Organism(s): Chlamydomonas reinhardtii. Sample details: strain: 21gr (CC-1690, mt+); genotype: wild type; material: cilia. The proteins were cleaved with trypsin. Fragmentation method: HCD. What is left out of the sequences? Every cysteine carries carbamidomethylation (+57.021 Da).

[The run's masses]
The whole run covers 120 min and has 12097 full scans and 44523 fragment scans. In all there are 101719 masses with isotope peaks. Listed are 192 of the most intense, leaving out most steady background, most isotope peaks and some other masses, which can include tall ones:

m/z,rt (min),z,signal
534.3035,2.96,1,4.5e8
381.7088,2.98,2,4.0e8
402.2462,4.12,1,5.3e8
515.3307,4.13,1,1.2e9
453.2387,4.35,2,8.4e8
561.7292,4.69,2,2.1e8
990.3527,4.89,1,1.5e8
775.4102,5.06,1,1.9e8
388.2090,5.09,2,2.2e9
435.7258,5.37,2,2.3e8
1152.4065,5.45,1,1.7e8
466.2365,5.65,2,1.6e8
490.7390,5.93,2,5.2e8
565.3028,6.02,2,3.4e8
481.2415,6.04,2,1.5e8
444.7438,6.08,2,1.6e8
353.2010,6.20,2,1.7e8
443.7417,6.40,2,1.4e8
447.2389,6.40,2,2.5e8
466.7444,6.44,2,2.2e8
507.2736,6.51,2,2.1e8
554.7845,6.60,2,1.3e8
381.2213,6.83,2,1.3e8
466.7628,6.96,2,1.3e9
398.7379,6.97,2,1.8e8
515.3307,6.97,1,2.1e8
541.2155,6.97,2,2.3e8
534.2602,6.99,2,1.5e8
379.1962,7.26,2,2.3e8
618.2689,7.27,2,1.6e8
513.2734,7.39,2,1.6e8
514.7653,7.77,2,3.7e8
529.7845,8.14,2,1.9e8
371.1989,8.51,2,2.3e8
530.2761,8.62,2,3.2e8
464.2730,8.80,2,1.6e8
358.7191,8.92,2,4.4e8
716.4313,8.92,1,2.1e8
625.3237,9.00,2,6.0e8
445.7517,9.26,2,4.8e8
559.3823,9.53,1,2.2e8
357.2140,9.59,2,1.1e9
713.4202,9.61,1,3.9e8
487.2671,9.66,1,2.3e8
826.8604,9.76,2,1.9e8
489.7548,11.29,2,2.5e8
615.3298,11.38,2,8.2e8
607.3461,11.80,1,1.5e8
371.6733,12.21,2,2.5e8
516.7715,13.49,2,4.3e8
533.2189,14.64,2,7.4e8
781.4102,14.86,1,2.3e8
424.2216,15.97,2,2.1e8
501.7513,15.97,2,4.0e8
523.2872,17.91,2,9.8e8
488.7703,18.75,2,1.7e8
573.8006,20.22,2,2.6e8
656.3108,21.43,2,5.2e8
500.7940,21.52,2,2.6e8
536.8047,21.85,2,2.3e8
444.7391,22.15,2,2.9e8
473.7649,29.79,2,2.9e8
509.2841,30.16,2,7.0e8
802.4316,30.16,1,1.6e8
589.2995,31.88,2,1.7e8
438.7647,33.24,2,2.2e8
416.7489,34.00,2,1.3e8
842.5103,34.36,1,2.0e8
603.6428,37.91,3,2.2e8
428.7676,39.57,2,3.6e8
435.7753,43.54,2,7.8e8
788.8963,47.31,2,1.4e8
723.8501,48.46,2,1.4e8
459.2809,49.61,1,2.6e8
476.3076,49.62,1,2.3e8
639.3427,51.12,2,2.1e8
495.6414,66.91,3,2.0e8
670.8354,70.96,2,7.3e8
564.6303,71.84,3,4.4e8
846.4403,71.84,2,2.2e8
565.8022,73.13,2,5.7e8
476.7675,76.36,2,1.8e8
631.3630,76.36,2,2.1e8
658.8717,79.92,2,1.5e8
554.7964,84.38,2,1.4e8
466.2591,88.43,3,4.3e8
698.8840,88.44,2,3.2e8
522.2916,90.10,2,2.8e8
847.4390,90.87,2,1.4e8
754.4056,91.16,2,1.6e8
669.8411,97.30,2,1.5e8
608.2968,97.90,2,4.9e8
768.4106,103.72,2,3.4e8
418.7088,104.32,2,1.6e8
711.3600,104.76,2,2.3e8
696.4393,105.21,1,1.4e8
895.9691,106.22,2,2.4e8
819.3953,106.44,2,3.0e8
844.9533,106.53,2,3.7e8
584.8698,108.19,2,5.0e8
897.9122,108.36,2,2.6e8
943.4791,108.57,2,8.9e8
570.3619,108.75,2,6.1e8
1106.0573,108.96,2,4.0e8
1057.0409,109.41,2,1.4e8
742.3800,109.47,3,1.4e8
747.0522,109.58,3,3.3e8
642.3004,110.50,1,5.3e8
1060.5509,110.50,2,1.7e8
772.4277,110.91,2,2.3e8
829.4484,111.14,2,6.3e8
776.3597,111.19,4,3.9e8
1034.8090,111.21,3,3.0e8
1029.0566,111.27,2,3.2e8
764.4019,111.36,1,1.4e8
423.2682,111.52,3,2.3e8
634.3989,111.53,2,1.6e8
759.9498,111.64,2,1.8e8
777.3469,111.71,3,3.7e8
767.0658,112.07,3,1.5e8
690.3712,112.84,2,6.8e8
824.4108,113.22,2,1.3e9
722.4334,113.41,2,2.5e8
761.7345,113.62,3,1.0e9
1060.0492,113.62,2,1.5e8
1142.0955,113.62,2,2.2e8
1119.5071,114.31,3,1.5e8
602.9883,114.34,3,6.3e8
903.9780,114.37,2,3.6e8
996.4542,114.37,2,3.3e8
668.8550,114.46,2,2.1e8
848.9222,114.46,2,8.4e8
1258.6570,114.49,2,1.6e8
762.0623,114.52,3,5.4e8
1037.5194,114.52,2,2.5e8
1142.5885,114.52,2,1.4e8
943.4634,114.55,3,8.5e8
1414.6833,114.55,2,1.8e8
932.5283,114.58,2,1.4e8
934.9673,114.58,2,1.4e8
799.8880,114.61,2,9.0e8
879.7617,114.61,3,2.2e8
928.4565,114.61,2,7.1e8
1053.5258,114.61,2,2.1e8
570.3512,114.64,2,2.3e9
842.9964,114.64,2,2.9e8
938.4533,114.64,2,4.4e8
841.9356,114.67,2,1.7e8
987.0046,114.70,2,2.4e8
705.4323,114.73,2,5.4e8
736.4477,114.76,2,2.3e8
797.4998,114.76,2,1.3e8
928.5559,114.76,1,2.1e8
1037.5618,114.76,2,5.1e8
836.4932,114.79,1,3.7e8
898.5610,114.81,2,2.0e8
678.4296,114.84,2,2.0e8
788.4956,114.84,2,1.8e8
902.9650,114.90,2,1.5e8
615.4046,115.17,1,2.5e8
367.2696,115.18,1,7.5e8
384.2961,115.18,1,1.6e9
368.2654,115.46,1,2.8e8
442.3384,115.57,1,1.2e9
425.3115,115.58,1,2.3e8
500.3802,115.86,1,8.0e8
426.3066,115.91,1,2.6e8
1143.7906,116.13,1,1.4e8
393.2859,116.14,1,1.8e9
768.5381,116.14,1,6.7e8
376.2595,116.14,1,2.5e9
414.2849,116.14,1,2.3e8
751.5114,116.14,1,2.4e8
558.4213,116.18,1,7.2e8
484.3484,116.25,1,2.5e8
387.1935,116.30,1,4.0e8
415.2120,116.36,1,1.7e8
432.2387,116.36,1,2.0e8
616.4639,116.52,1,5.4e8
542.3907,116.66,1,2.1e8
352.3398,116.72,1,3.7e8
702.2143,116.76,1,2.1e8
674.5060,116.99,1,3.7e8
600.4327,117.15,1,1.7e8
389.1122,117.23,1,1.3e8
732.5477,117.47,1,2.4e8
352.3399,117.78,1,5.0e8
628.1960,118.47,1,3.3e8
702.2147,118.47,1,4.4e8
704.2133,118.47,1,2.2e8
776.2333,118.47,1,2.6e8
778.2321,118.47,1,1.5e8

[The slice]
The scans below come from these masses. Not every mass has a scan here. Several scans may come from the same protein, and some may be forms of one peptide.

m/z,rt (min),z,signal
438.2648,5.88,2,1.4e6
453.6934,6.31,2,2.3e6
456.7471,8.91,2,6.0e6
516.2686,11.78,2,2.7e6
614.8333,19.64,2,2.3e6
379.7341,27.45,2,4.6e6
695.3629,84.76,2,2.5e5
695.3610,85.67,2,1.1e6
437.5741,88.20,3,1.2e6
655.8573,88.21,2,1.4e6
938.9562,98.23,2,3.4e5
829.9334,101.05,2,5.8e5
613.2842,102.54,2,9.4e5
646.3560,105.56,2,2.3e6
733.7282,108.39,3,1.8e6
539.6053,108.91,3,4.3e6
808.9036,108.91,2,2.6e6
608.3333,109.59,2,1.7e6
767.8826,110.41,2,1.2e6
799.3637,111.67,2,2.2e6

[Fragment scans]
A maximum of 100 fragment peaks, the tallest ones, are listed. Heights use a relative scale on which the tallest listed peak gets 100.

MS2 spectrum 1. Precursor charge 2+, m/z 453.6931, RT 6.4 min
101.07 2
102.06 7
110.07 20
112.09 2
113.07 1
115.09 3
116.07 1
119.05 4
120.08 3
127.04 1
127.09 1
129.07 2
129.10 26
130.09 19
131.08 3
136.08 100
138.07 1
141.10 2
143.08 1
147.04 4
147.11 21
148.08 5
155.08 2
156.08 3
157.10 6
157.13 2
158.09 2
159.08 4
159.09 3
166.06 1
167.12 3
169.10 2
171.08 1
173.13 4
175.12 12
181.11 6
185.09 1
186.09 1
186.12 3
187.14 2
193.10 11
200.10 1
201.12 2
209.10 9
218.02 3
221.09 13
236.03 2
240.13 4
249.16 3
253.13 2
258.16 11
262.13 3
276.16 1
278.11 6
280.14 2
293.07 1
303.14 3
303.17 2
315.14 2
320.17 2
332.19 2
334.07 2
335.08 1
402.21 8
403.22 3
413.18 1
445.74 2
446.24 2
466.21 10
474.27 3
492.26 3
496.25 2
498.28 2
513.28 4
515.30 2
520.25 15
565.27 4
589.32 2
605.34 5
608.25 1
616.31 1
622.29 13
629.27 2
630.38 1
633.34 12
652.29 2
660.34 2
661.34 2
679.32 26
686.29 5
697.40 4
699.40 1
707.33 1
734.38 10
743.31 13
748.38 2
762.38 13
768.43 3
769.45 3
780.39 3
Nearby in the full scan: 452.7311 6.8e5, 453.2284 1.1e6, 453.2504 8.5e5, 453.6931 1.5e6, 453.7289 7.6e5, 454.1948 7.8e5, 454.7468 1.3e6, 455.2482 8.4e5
Candidate sequences:
#1 YGGYGM[+15.9949]SR, probability 99%
From: Ion transport domain-containing protein (CHLRE_09g390578v5, A0A2K3DE40)
Marked peaks:
136.08	immonium Y
679.32	y7-CH4SO
743.31	y7
622.29	y6-CH4SO
221.09	b2
175.12	y1
193.10	a2
466.21	y4
402.21	y4-CH4SO
278.11	b3
686.29	y6
565.27	y5-CH4SO
112.09	immonium R-NH3
158.09	y1-NH3
315.14	y5^2+
629.27	y5

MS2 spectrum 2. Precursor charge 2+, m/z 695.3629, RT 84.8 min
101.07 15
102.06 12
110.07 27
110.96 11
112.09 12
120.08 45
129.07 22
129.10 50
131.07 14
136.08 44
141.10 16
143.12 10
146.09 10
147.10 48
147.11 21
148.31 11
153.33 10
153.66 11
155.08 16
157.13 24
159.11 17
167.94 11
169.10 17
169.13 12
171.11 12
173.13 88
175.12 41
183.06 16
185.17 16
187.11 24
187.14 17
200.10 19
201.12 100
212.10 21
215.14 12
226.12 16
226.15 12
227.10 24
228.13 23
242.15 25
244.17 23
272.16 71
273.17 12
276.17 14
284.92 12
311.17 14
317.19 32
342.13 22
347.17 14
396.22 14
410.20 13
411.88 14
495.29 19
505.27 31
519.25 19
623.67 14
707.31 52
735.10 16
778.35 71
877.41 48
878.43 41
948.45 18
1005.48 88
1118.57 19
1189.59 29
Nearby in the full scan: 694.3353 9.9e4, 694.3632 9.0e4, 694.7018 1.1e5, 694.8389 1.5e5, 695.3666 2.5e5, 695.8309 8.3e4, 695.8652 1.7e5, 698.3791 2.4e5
Candidate sequences:
#1 TVALGAVAGMSDAAR, probability 99%
From: Ion transport domain-containing protein (CHLRE_09g390578v5, A0A2K3DE40)
Marked peaks:
201.12	b2
173.13	a2
1005.48	y11
272.16	b3
778.35	y8
707.31	y7
877.41	y9
175.12	y1
317.19	y3
1189.59	y13
242.15	int ALG
244.17	a3
228.13	int GAV
129.07	int GA
495.29	b6-H2O
519.25	y5
1118.57	y12
948.45	y10
101.07	int GA-CO
171.11	int VA
112.09	immonium R-NH3
143.12	int VA-CO

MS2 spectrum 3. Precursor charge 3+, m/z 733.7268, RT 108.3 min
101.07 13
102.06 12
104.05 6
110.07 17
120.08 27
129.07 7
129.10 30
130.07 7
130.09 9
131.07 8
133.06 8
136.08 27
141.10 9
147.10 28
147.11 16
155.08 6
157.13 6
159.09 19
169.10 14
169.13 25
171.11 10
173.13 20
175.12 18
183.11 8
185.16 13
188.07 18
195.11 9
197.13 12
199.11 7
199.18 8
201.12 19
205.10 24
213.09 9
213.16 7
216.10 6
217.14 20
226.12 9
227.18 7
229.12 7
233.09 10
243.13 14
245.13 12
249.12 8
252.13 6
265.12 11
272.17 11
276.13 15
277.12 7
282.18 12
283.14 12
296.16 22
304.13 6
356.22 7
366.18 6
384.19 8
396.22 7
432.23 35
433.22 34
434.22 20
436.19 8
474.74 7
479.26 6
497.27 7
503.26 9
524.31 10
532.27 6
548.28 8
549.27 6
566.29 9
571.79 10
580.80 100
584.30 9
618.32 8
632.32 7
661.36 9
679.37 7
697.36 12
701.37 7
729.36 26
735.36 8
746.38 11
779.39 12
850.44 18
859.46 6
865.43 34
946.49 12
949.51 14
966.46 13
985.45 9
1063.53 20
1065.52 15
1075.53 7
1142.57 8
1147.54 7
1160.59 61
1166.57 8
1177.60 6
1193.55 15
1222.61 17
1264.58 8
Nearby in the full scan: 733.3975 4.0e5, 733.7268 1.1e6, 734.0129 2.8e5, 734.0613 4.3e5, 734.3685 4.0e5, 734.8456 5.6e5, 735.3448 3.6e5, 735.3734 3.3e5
Candidate sequences:
#1 ISTGGPAILEVPPTPAGHAPGMK with an M+1 precursor, probability 90%
From: Ion transport domain-containing protein (CHLRE_09g390578v5, A0A2K3DE40)
Marked peaks:
580.80	y12^2+
1160.59	y12
432.23	y4
433.22	y9^2+
865.43	y9
129.10	y1-H2O
296.16	int PPT
1063.53	y11
173.13	a2
201.12	b2
110.07	immonium H
147.11	y1
283.14	int GGPA
102.06	immonium E
282.18	int PAI
524.31	int PAILE
571.79	y12-H2O^2+
226.12	int GPA
566.29	b7-H2O
130.09	y1-NH3
584.30	b7
503.26	y5
183.11	b2-H2O
1142.57	y12-H2O
679.37	b8-H2O
474.74	y10-H2O^2+
356.22	int ILE
252.13	y5^2+
104.05	immonium M
216.10	int TGG
532.27	y11^2+

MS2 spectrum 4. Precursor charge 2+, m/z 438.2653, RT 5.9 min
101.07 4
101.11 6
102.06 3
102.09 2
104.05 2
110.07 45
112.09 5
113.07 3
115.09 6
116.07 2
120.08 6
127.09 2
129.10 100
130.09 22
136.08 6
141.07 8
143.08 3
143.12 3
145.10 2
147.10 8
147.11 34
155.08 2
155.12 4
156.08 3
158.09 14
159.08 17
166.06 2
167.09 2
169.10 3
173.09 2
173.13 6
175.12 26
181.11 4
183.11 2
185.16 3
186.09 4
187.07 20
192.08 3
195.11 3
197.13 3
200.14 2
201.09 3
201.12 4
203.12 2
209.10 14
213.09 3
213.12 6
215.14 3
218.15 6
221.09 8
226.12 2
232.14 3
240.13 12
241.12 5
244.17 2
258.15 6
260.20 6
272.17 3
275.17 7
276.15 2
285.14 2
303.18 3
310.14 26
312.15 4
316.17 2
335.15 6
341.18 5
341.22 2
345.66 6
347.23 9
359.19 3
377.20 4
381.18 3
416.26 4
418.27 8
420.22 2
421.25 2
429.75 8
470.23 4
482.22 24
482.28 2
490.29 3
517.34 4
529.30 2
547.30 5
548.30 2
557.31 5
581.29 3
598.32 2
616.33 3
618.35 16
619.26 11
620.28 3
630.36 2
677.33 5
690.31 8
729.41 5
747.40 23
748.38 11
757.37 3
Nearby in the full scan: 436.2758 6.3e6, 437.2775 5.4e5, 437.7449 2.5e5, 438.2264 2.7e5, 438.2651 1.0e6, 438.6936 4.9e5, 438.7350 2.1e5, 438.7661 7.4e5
Candidate sequences:
#1 KETVASLK, probability 99%
From: Ion transport domain-containing protein (CHLRE_09g390578v5, A0A2K3DE40)
Marked peaks:
129.10	y1-H2O
147.11	y1
130.09	y1-NH3
240.13	b2-H2O
347.23	y3
418.27	y4
429.75	parent-NH3^2+
258.15	b2
101.11	a1
260.20	y2
729.41	b7
241.12	b2-NH3
341.18	b3-H2O
201.12	y4-NH3^2+
517.34	y5
359.19	b3
102.06	immonium E
616.33	b6
598.32	b6-H2O
529.30	b5

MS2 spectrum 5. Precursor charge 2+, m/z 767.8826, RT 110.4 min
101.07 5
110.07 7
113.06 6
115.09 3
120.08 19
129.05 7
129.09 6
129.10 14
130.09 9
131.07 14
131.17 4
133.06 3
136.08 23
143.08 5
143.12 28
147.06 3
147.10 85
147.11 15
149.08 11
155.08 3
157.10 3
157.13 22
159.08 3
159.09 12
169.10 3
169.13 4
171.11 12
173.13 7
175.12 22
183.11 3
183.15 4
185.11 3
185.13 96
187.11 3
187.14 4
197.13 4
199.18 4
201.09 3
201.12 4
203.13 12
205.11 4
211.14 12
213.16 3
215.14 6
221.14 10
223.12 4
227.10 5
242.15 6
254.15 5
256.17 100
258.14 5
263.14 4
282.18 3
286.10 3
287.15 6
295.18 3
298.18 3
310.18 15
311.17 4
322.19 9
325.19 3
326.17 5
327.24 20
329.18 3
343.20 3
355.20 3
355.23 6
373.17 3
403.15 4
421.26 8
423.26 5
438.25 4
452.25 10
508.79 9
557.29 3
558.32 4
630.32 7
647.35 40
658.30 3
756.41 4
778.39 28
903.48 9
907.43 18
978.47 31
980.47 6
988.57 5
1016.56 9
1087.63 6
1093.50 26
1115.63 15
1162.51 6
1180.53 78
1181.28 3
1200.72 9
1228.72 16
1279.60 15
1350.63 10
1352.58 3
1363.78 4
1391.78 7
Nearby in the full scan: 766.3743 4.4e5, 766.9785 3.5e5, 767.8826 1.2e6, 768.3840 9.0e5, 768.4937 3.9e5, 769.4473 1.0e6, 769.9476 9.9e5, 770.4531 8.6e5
Candidate sequences:
#1 LAAVSDAEMPEVFR, probability 99%
From: Ion transport domain-containing protein (CHLRE_09g390578v5, A0A2K3DE40)
Marked peaks:
256.17	b3
185.13	b2
1180.53	y10
647.35	y5
978.47	y8
778.39	y6
143.12	int AV-CO
1093.50	y9
157.13	a2
175.12	y1
327.24	a4
120.08	immonium F
907.43	y7
1279.60	y11
171.11	int AV
1350.63	y12
322.19	y2
421.26	y3
630.32	y5-NH3
355.23	b4
1162.51	y10-H2O
242.15	int AAV
143.08	int AA
227.10	int PE
258.14	int AVS
326.17	int PEV
403.15	int SDAE
201.09	int AE
115.09	int AA-CO
187.11	int VS
169.10	int VS-H2O
329.18	int AAVS
373.17	int AVSD

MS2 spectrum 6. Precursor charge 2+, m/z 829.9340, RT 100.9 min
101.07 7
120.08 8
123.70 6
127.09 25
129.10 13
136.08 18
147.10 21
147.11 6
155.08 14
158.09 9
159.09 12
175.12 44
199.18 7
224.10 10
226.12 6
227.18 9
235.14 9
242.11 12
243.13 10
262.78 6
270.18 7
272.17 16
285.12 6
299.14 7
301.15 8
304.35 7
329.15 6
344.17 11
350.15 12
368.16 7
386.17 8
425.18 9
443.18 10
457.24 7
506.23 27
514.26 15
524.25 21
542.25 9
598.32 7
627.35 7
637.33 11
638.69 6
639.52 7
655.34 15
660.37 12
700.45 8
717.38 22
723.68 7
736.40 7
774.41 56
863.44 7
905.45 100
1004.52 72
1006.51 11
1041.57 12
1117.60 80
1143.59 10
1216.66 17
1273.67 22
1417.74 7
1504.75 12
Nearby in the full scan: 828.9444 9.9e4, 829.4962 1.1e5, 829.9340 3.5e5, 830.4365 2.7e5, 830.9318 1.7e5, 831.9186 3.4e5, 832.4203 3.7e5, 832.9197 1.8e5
Candidate sequences:
#1 GPSGSGVLVMGGPSSLTR, probability 99%
From: Ion transport domain-containing protein (CHLRE_09g390578v5, A0A2K3DE40)
Marked peaks:
905.45	y9
1117.60	y11
1004.52	y10
774.41	y8
175.12	y1
127.09	a2
1273.67	y13
717.38	y7
524.25	b7-H2O
1216.66	y12
514.26	a7
655.34	b8
155.08	b2
660.37	y6
242.11	b3
637.33	b8-H2O
224.10	b3-H2O
443.18	b6
425.18	b6-H2O
158.09	y1-NH3
542.25	b7
301.15	int GSGV
386.17	b5
1417.74	y15
270.18	int GVL
627.35	a8
299.14	b4
736.40	b9-H2O
368.16	b5-H2O
329.15	int PSGS

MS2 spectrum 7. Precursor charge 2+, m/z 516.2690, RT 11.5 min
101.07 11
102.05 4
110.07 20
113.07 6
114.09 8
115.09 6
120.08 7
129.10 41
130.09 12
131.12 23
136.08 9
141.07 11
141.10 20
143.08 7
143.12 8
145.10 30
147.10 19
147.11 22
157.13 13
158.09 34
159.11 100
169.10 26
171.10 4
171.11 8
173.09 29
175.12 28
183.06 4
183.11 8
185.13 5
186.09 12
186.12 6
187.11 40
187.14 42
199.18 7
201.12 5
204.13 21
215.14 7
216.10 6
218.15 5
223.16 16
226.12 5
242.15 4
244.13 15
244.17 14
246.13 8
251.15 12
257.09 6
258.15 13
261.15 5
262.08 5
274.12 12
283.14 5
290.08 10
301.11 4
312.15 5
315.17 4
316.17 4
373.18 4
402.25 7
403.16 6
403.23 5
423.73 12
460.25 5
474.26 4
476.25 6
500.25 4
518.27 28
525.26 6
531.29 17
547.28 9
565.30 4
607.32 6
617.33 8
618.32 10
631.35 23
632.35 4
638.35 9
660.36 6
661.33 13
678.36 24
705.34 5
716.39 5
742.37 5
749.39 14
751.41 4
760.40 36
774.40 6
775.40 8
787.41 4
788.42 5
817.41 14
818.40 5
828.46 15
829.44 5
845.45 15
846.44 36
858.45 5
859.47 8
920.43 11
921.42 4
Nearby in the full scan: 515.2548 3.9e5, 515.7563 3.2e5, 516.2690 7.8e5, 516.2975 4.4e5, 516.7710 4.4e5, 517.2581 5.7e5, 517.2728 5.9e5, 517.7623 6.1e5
Candidate sequences:
#1 NAPAFGAGGAAK, probability 99%
From: Ion transport domain-containing protein (CHLRE_09g390578v5, A0A2K3DE40)
Marked peaks:
129.10	y1-H2O
846.44	y10
158.09	a2
678.36	y8
147.11	y1
531.29	y7
749.39	y9
661.33	y8-NH3
130.09	y1-NH3
423.73	y10^2+
186.09	b2
120.08	immonium F
403.23	y5
218.15	y2
283.14	b3
201.12	y2-NH3
474.26	y6
Likely interfering peptide: LCELGASQR/2 at m/z 517.26, with y1 175.12, b2 274.12, b3 403.16, y5 518.27, y6 631.35, y7 760.40

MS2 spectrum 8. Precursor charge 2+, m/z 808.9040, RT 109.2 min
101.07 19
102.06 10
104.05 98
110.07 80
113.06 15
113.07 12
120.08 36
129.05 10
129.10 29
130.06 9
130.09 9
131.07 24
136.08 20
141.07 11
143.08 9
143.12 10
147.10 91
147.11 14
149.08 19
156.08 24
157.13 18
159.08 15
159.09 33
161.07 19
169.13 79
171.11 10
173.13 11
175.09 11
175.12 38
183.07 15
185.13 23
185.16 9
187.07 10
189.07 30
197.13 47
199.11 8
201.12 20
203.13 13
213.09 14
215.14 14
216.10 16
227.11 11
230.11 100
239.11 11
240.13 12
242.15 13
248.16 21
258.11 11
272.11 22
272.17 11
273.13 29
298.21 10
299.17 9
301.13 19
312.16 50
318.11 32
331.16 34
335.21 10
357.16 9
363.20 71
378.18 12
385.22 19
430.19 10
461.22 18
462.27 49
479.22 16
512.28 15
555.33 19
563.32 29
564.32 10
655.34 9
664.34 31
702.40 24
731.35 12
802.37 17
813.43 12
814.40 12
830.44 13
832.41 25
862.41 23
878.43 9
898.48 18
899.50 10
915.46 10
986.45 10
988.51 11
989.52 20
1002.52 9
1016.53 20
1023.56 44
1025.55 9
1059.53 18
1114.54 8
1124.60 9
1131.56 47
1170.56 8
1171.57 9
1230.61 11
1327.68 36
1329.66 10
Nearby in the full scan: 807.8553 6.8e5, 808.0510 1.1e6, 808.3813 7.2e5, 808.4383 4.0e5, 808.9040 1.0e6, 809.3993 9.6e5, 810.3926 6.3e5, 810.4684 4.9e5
Candidate sequences:
#1 ASMPVDWQFGLHTK, probability 99%
From: Ion transport domain-containing protein (CHLRE_09g390578v5, A0A2K3DE40)
Marked peaks:
104.05	immonium M
110.07	immonium H
312.16	int PVD
1131.56	y9
120.08	immonium F
1327.68	y11
159.09	immonium W
664.34	y11^2+
129.10	y1-H2O
702.40	y6
272.11	b3-H2O
248.16	y2
1016.53	y8
385.22	y3
101.07	immonium Q
555.33	y5
159.08	b2
147.11	y1
813.43	y7-NH3
141.07	b2-H2O
655.34	y11-H2O^2+
130.09	y1-NH3
1114.54	y9-NH3

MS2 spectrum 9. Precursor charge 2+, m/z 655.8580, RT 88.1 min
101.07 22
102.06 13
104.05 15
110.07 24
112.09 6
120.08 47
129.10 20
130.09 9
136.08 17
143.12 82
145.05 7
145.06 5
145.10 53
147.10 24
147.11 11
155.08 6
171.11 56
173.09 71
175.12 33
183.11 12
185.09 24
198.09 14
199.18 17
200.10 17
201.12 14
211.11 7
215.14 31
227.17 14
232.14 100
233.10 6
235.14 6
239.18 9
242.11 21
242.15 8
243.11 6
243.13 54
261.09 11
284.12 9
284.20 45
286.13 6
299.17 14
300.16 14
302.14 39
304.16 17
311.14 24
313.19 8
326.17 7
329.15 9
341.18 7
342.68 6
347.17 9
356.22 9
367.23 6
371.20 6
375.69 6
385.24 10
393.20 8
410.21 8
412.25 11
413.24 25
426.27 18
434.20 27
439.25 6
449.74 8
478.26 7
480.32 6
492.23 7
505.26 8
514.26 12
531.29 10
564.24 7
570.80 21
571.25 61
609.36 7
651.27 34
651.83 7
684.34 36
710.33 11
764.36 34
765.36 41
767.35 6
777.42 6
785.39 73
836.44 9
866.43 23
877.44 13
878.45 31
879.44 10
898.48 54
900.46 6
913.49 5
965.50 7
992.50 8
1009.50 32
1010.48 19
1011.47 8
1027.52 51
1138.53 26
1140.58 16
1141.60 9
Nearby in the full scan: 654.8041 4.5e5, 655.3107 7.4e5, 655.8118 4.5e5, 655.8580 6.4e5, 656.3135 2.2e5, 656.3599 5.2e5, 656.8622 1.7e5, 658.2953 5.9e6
Candidate sequences:
#1 GILELTLHSDGR, probability 99%
From: Ion transport domain-containing protein (CHLRE_09g390578v5, A0A2K3DE40)
Marked peaks:
232.14	y2
143.12	a2
785.39	y7
171.11	b2
243.13	int LE
898.48	y8
1027.52	y9
284.20	b3
684.34	y6
175.12	y1
1009.50	y9-H2O
215.14	int LT
434.20	y4
413.24	b4
110.07	immonium H
570.80	y10^2+
1010.48	y9-NH3
199.18	int IL-CO
227.17	int IL
102.06	immonium E
514.26	y9^2+
385.24	a4
347.17	y3
356.22	int ILE
449.74	y8^2+
505.26	y9-H2O^2+
393.20	y7^2+
609.36	b6-H2O
112.09	immonium R-NH3
342.68	y6^2+

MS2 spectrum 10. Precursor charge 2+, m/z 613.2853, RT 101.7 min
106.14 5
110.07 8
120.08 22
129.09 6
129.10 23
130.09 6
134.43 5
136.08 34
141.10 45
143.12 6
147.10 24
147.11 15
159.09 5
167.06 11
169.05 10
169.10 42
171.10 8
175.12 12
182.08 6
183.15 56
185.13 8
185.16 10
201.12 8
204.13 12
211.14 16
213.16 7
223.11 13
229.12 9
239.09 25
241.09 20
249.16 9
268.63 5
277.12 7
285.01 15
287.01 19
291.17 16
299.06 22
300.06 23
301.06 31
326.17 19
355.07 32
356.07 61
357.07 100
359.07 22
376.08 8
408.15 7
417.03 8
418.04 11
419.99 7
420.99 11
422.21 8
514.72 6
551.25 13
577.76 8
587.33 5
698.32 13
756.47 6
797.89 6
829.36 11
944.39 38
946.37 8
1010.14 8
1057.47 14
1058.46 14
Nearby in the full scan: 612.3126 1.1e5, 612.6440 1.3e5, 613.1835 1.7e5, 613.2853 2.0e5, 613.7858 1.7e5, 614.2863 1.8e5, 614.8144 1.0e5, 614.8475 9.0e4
Candidate sequences:
#1 APIDMFEMSGK, probability 99%
From: Ion transport domain-containing protein (CHLRE_09g390578v5, A0A2K3DE40)
Marked peaks:
141.10	a2
169.10	b2
944.39	y8
129.10	y1-H2O
120.08	immonium F
326.17	int PID
291.17	y3
147.11	y1
1057.47	y9
551.25	y5
698.32	y6
204.13	y2
829.36	y7
422.21	y4
577.76	y10^2+
130.09	y1-NH3

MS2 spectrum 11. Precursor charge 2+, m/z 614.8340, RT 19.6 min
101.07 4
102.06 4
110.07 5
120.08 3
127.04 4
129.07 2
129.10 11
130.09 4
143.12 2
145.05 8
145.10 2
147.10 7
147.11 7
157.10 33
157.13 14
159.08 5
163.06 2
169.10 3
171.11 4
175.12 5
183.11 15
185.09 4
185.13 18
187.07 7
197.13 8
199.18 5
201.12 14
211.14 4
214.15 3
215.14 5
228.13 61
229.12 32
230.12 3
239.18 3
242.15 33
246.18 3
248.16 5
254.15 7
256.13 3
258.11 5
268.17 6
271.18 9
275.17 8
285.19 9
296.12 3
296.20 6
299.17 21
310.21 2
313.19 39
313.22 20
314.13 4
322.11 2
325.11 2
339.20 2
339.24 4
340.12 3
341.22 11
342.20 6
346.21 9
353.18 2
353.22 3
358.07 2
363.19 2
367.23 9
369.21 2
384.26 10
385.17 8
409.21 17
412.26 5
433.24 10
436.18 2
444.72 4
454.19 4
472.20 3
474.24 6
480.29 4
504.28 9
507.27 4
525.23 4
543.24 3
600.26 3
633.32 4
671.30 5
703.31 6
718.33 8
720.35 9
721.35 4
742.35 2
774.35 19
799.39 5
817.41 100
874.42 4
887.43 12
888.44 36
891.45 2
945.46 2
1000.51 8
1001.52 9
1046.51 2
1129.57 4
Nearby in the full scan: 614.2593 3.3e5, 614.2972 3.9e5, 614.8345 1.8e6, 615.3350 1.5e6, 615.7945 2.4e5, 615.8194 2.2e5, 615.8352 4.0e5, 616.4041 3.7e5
Candidate sequences:
#1 VGALAPSEASAGAK, probability 99%
From: Ion transport domain-containing protein (CHLRE_09g390578v5, A0A2K3DE40)
Marked peaks:
817.41	y9
228.13	b3
313.19	int GALA
888.44	y10
157.10	b2
242.15	int GAL
313.22	a4
185.13	int AL
409.21	y9^2+
157.13	int AL-CO
201.12	y2-NH3
129.10	a2
341.22	b4
433.24	y5
384.26	a5
346.21	y4
1001.52	y11
504.28	y6
720.35	y8
385.17	int APSE
275.17	y3
147.11	y1
799.39	y9-H2O
412.26	b5
159.08	int AS
633.32	y7
101.07	int GA-CO
130.09	y1-NH3
444.72	y10^2+
102.06	immonium E
185.09	int PS
314.13	int PSE
296.12	int PSE-H2O
256.13	int APS
472.20	int PSEAS
543.24	int PSEASA
353.22	int ALAP
169.10	int AP
129.07	int GA
369.21	int LAPS

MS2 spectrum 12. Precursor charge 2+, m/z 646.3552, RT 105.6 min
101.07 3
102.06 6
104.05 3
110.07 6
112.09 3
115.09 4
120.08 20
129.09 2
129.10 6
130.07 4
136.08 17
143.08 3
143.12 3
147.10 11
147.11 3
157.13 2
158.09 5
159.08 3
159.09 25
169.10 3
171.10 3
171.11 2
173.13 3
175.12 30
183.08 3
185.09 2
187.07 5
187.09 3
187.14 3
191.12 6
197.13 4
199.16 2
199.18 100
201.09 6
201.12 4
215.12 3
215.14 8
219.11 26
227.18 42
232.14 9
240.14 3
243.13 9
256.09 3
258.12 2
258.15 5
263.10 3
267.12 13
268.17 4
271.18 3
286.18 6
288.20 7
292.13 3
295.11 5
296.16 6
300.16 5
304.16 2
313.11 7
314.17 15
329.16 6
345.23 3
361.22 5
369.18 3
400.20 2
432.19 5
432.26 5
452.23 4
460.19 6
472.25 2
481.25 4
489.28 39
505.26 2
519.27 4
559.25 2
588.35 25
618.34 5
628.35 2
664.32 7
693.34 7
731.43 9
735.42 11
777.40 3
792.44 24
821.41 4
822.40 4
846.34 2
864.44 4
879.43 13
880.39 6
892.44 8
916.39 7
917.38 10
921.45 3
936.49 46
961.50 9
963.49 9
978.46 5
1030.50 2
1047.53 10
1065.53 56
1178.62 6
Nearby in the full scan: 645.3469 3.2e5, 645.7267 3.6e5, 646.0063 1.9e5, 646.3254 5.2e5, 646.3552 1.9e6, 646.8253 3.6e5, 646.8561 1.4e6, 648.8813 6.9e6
Candidate sequences:
#1 LLEGSGFVGSLGR, probability 99%
From: Ion transport domain-containing protein (CHLRE_09g390578v5, A0A2K3DE40)
Marked peaks:
199.18	a2
1065.53	y11
936.49	y10
227.18	b2
489.28	y5
175.12	y1
588.35	y6
792.44	y8
120.08	immonium F
735.42	y7
1047.53	y11-H2O
243.13	int LE
232.14	y2
215.14	int LE-CO
1178.62	y12
102.06	immonium E
158.09	y1-NH3
187.07	int EG
432.26	y4
258.15	int GSL
300.16	int LEG
201.12	int SL
345.23	y3
112.09	immonium R-NH3
240.14	int GSL-H2O
143.12	int LG-CO
292.13	int SGF
173.13	int SL-CO
159.08	int EG-CO
215.12	y2-NH3
171.11	int LG
304.16	int GFV
472.25	y5-NH3

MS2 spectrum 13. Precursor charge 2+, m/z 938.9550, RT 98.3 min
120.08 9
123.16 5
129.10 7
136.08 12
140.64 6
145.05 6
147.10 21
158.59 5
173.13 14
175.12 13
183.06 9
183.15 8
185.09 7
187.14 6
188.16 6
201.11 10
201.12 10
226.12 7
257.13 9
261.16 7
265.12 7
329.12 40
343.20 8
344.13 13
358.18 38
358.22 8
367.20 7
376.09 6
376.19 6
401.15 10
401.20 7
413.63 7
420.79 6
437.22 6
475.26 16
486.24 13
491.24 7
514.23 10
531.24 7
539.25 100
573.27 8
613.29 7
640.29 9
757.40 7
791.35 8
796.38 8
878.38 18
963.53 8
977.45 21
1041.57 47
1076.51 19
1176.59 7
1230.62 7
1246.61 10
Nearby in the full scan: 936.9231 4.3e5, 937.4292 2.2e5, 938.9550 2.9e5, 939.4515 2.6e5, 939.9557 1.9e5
Candidate sequences:
#1 SLSPMDGIVVSGENTENK, probability 90%
From: Ion transport domain-containing protein (CHLRE_09g390578v5, A0A2K3DE40)
Marked peaks:
977.45	y9
1076.51	y10
878.38	y8
173.13	a2
201.12	b2
1246.61	y12
791.35	y7
491.24	y4
129.10	y1-H2O
261.16	y2
367.20	b4-H2O

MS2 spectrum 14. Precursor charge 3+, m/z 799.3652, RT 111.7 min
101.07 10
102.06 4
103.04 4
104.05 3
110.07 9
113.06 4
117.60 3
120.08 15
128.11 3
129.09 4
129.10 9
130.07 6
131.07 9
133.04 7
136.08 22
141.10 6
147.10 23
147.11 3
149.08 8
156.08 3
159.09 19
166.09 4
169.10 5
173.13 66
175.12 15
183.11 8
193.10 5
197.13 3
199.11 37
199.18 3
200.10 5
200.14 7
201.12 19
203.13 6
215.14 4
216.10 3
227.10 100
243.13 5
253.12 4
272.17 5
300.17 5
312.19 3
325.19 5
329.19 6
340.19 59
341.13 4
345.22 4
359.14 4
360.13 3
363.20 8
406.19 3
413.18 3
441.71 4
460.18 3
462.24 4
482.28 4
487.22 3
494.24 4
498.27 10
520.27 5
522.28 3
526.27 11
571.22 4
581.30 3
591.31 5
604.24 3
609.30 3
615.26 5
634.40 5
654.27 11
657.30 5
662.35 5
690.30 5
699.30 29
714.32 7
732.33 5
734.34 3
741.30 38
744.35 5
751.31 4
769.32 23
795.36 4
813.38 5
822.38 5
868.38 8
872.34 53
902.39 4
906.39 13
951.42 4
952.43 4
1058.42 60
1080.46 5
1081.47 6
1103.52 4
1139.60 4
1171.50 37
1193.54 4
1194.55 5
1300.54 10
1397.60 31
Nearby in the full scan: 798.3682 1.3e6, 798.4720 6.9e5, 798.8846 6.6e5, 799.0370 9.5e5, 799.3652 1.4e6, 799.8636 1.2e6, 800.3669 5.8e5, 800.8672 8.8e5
Candidate sequences:
#1 NPIASGMACAQ[+0.9840]VLEECAATNSAK with an M+2 precursor, probability 80%
#2 none of these, probability 20%
From: Ion transport domain-containing protein (CHLRE_09g390578v5, A0A2K3DE40), if the peptide is right
Marked peaks:
201.12	y2-NH3
129.10	y1-H2O
200.14	y2-H2O
133.04	immonium C(cam)
822.38	y8
1194.55	y11 isotope
325.19	b3
1080.46	y10
520.27	y5
591.31	y6
662.35	y7
102.06	immonium E
952.43	y9 isotope
1193.54	y11
951.42	y9
902.39	b9
147.11	y1
104.05	immonium M

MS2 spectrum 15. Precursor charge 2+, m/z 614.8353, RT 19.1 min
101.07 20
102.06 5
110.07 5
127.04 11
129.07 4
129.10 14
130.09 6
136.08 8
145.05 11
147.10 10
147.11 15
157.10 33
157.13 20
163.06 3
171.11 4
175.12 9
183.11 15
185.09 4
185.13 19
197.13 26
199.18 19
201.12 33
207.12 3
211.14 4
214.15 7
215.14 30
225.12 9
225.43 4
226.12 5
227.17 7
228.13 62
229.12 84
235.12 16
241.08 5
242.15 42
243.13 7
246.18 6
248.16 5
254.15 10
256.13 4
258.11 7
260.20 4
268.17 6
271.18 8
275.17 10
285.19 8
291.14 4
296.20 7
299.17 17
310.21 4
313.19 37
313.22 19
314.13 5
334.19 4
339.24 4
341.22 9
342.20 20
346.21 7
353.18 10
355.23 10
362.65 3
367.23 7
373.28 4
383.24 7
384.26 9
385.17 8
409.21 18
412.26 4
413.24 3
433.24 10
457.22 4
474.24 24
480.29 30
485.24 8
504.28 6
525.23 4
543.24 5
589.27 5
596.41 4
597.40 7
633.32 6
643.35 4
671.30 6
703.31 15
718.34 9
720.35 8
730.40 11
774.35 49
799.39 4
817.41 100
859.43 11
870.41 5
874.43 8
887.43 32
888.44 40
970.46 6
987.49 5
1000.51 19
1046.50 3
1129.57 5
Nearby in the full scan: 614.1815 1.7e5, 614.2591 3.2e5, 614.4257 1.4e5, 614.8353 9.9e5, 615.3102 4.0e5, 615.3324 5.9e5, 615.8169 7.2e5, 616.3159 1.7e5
Same precursor as scan 11. Recurring here: that scan's y4, y5, y6, y7, y8, y9, y9^2+ and y10.
Candidate sequences:
#1 VGALAPSEASAGAK, probability 90%
From: Ion transport domain-containing protein (CHLRE_09g390578v5, A0A2K3DE40)
Marked peaks:
817.41	y9
228.13	b3
242.15	int GAL
888.44	y10
313.19	int GALA
157.10	b2
201.12	y2-NH3
313.22	a4
409.21	y9^2+
147.11	y1
129.10	a2
275.17	y3
433.24	y5
384.26	a5
341.22	b4
720.35	y8
385.17	int APSE
346.21	y4
504.28	y6
633.32	y7
130.09	y1-NH3
102.06	immonium E
543.24	int PSEASA
314.13	int PSE
256.13	int APS
412.26	b5
Likely interfering peptide: ELQESYPHVK/2 at m/z 615.31, with b2 243.13, y2 246.18, y3 383.24, y4 480.29, y7 859.43, y8 987.49

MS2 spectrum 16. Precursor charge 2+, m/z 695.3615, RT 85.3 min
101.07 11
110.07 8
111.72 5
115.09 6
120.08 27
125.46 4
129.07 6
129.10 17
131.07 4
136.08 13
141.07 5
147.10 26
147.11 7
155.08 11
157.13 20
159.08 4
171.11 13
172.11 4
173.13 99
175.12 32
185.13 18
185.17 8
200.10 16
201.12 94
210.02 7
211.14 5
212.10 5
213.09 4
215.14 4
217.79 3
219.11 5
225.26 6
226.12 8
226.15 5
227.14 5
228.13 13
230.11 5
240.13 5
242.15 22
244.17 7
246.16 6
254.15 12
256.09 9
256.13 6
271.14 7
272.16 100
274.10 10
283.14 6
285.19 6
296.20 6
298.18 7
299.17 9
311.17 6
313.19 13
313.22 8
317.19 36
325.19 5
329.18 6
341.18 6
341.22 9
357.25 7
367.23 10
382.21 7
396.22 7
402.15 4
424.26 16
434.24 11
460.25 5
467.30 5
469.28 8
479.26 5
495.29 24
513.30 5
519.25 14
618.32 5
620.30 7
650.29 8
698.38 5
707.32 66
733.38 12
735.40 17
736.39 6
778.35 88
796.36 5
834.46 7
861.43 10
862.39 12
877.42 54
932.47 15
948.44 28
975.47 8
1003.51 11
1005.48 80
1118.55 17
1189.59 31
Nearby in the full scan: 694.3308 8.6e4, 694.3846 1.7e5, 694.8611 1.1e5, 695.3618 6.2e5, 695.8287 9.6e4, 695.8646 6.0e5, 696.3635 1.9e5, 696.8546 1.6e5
The same precursor as scan 2. Recurring here: that scan's y3, y5, y7, y8, y9, y10, y11 and y13.
Candidate sequences:
#1 TVALGAVAGMSDAAR, probability 99%
From: Ion transport domain-containing protein (CHLRE_09g390578v5, A0A2K3DE40)
Marked peaks:
272.16	b3
173.13	a2
201.12	b2
778.35	y8
1005.48	y11
707.32	y7
877.42	y9
317.19	y3
175.12	y1
1189.59	y13
948.44	y10
495.29	b6-H2O
242.15	int ALG
157.13	int AL-CO
185.13	int AL
424.26	b5-H2O
519.25	y5
228.13	int GAV
313.19	int ALGA
171.11	int VA
254.15	b3-H2O
101.07	int GA-CO
367.23	b4-H2O
274.10	int SDA
299.17	int GAVA
341.22	int VALG
256.09	int SDA-H2O
650.29	y6
244.17	a3
129.07	int GA
246.16	y2
513.30	b6

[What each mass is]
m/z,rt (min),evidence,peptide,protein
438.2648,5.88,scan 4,KETVASLK,Ion transport domain-containing protein (A0A2K3DE40)
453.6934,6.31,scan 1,YGGYGM[+15.9949]SR,Ion transport domain-containing protein (A0A2K3DE40)
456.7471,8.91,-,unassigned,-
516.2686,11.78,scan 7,NAPAFGAGGAAK,Ion transport domain-containing protein (A0A2K3DE40)
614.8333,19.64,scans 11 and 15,VGALAPSEASAGAK,Ion transport domain-containing protein (A0A2K3DE40)
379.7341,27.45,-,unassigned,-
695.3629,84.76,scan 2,TVALGAVAGMSDAAR,Ion transport domain-containing protein (A0A2K3DE40)
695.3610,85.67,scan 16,TVALGAVAGMSDAAR,Ion transport domain-containing protein (A0A2K3DE40)
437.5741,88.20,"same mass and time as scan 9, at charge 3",GILELTLHSDGR,Ion transport domain-containing protein (A0A2K3DE40)
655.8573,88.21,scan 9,GILELTLHSDGR,Ion transport domain-containing protein (A0A2K3DE40)
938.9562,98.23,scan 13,SLSPMDGIVVSGENTENK,Ion transport domain-containing protein (A0A2K3DE40)
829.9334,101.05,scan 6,GPSGSGVLVMGGPSSLTR,Ion transport domain-containing protein (A0A2K3DE40)
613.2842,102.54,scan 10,APIDMFEMSGK,Ion transport domain-containing protein (A0A2K3DE40)
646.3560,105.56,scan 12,LLEGSGFVGSLGR,Ion transport domain-containing protein (A0A2K3DE40)
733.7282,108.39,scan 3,ISTGGPAILEVPPTPAGHAPGMK with an M+1 precursor,Ion transport domain-containing protein (A0A2K3DE40)
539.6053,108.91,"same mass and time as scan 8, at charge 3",ASMPVDWQFGLHTK,Ion transport domain-containing protein (A0A2K3DE40)
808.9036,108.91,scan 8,ASMPVDWQFGLHTK,Ion transport domain-containing protein (A0A2K3DE40)
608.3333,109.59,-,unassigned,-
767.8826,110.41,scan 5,LAAVSDAEMPEVFR,Ion transport domain-containing protein (A0A2K3DE40)
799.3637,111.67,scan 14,NPIASGMACAQ[+0.9840]VLEECAATNSAK with an M+2 precursor (uncertain),"Ion transport domain-containing protein (A0A2K3DE40), if the peptide is right"

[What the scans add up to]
- Scans 1, 2, 3, 4, 5, 6, 7, 8, 9, 10, 11, 12, 13, 15 and 16: 13 peptides of Ion transport domain-containing protein (CHLRE_09g390578v5, A0A2K3DE40). These scans cover residues 20-42, 45-56, 88-101, 159-172, 541-553, 878-895, 952-963, 984-994, 1162-1175, 1186-1200, 1246-1253, 1315-1322 and 1374-1391 of its 1404 residues. Scan 14 may belong here too.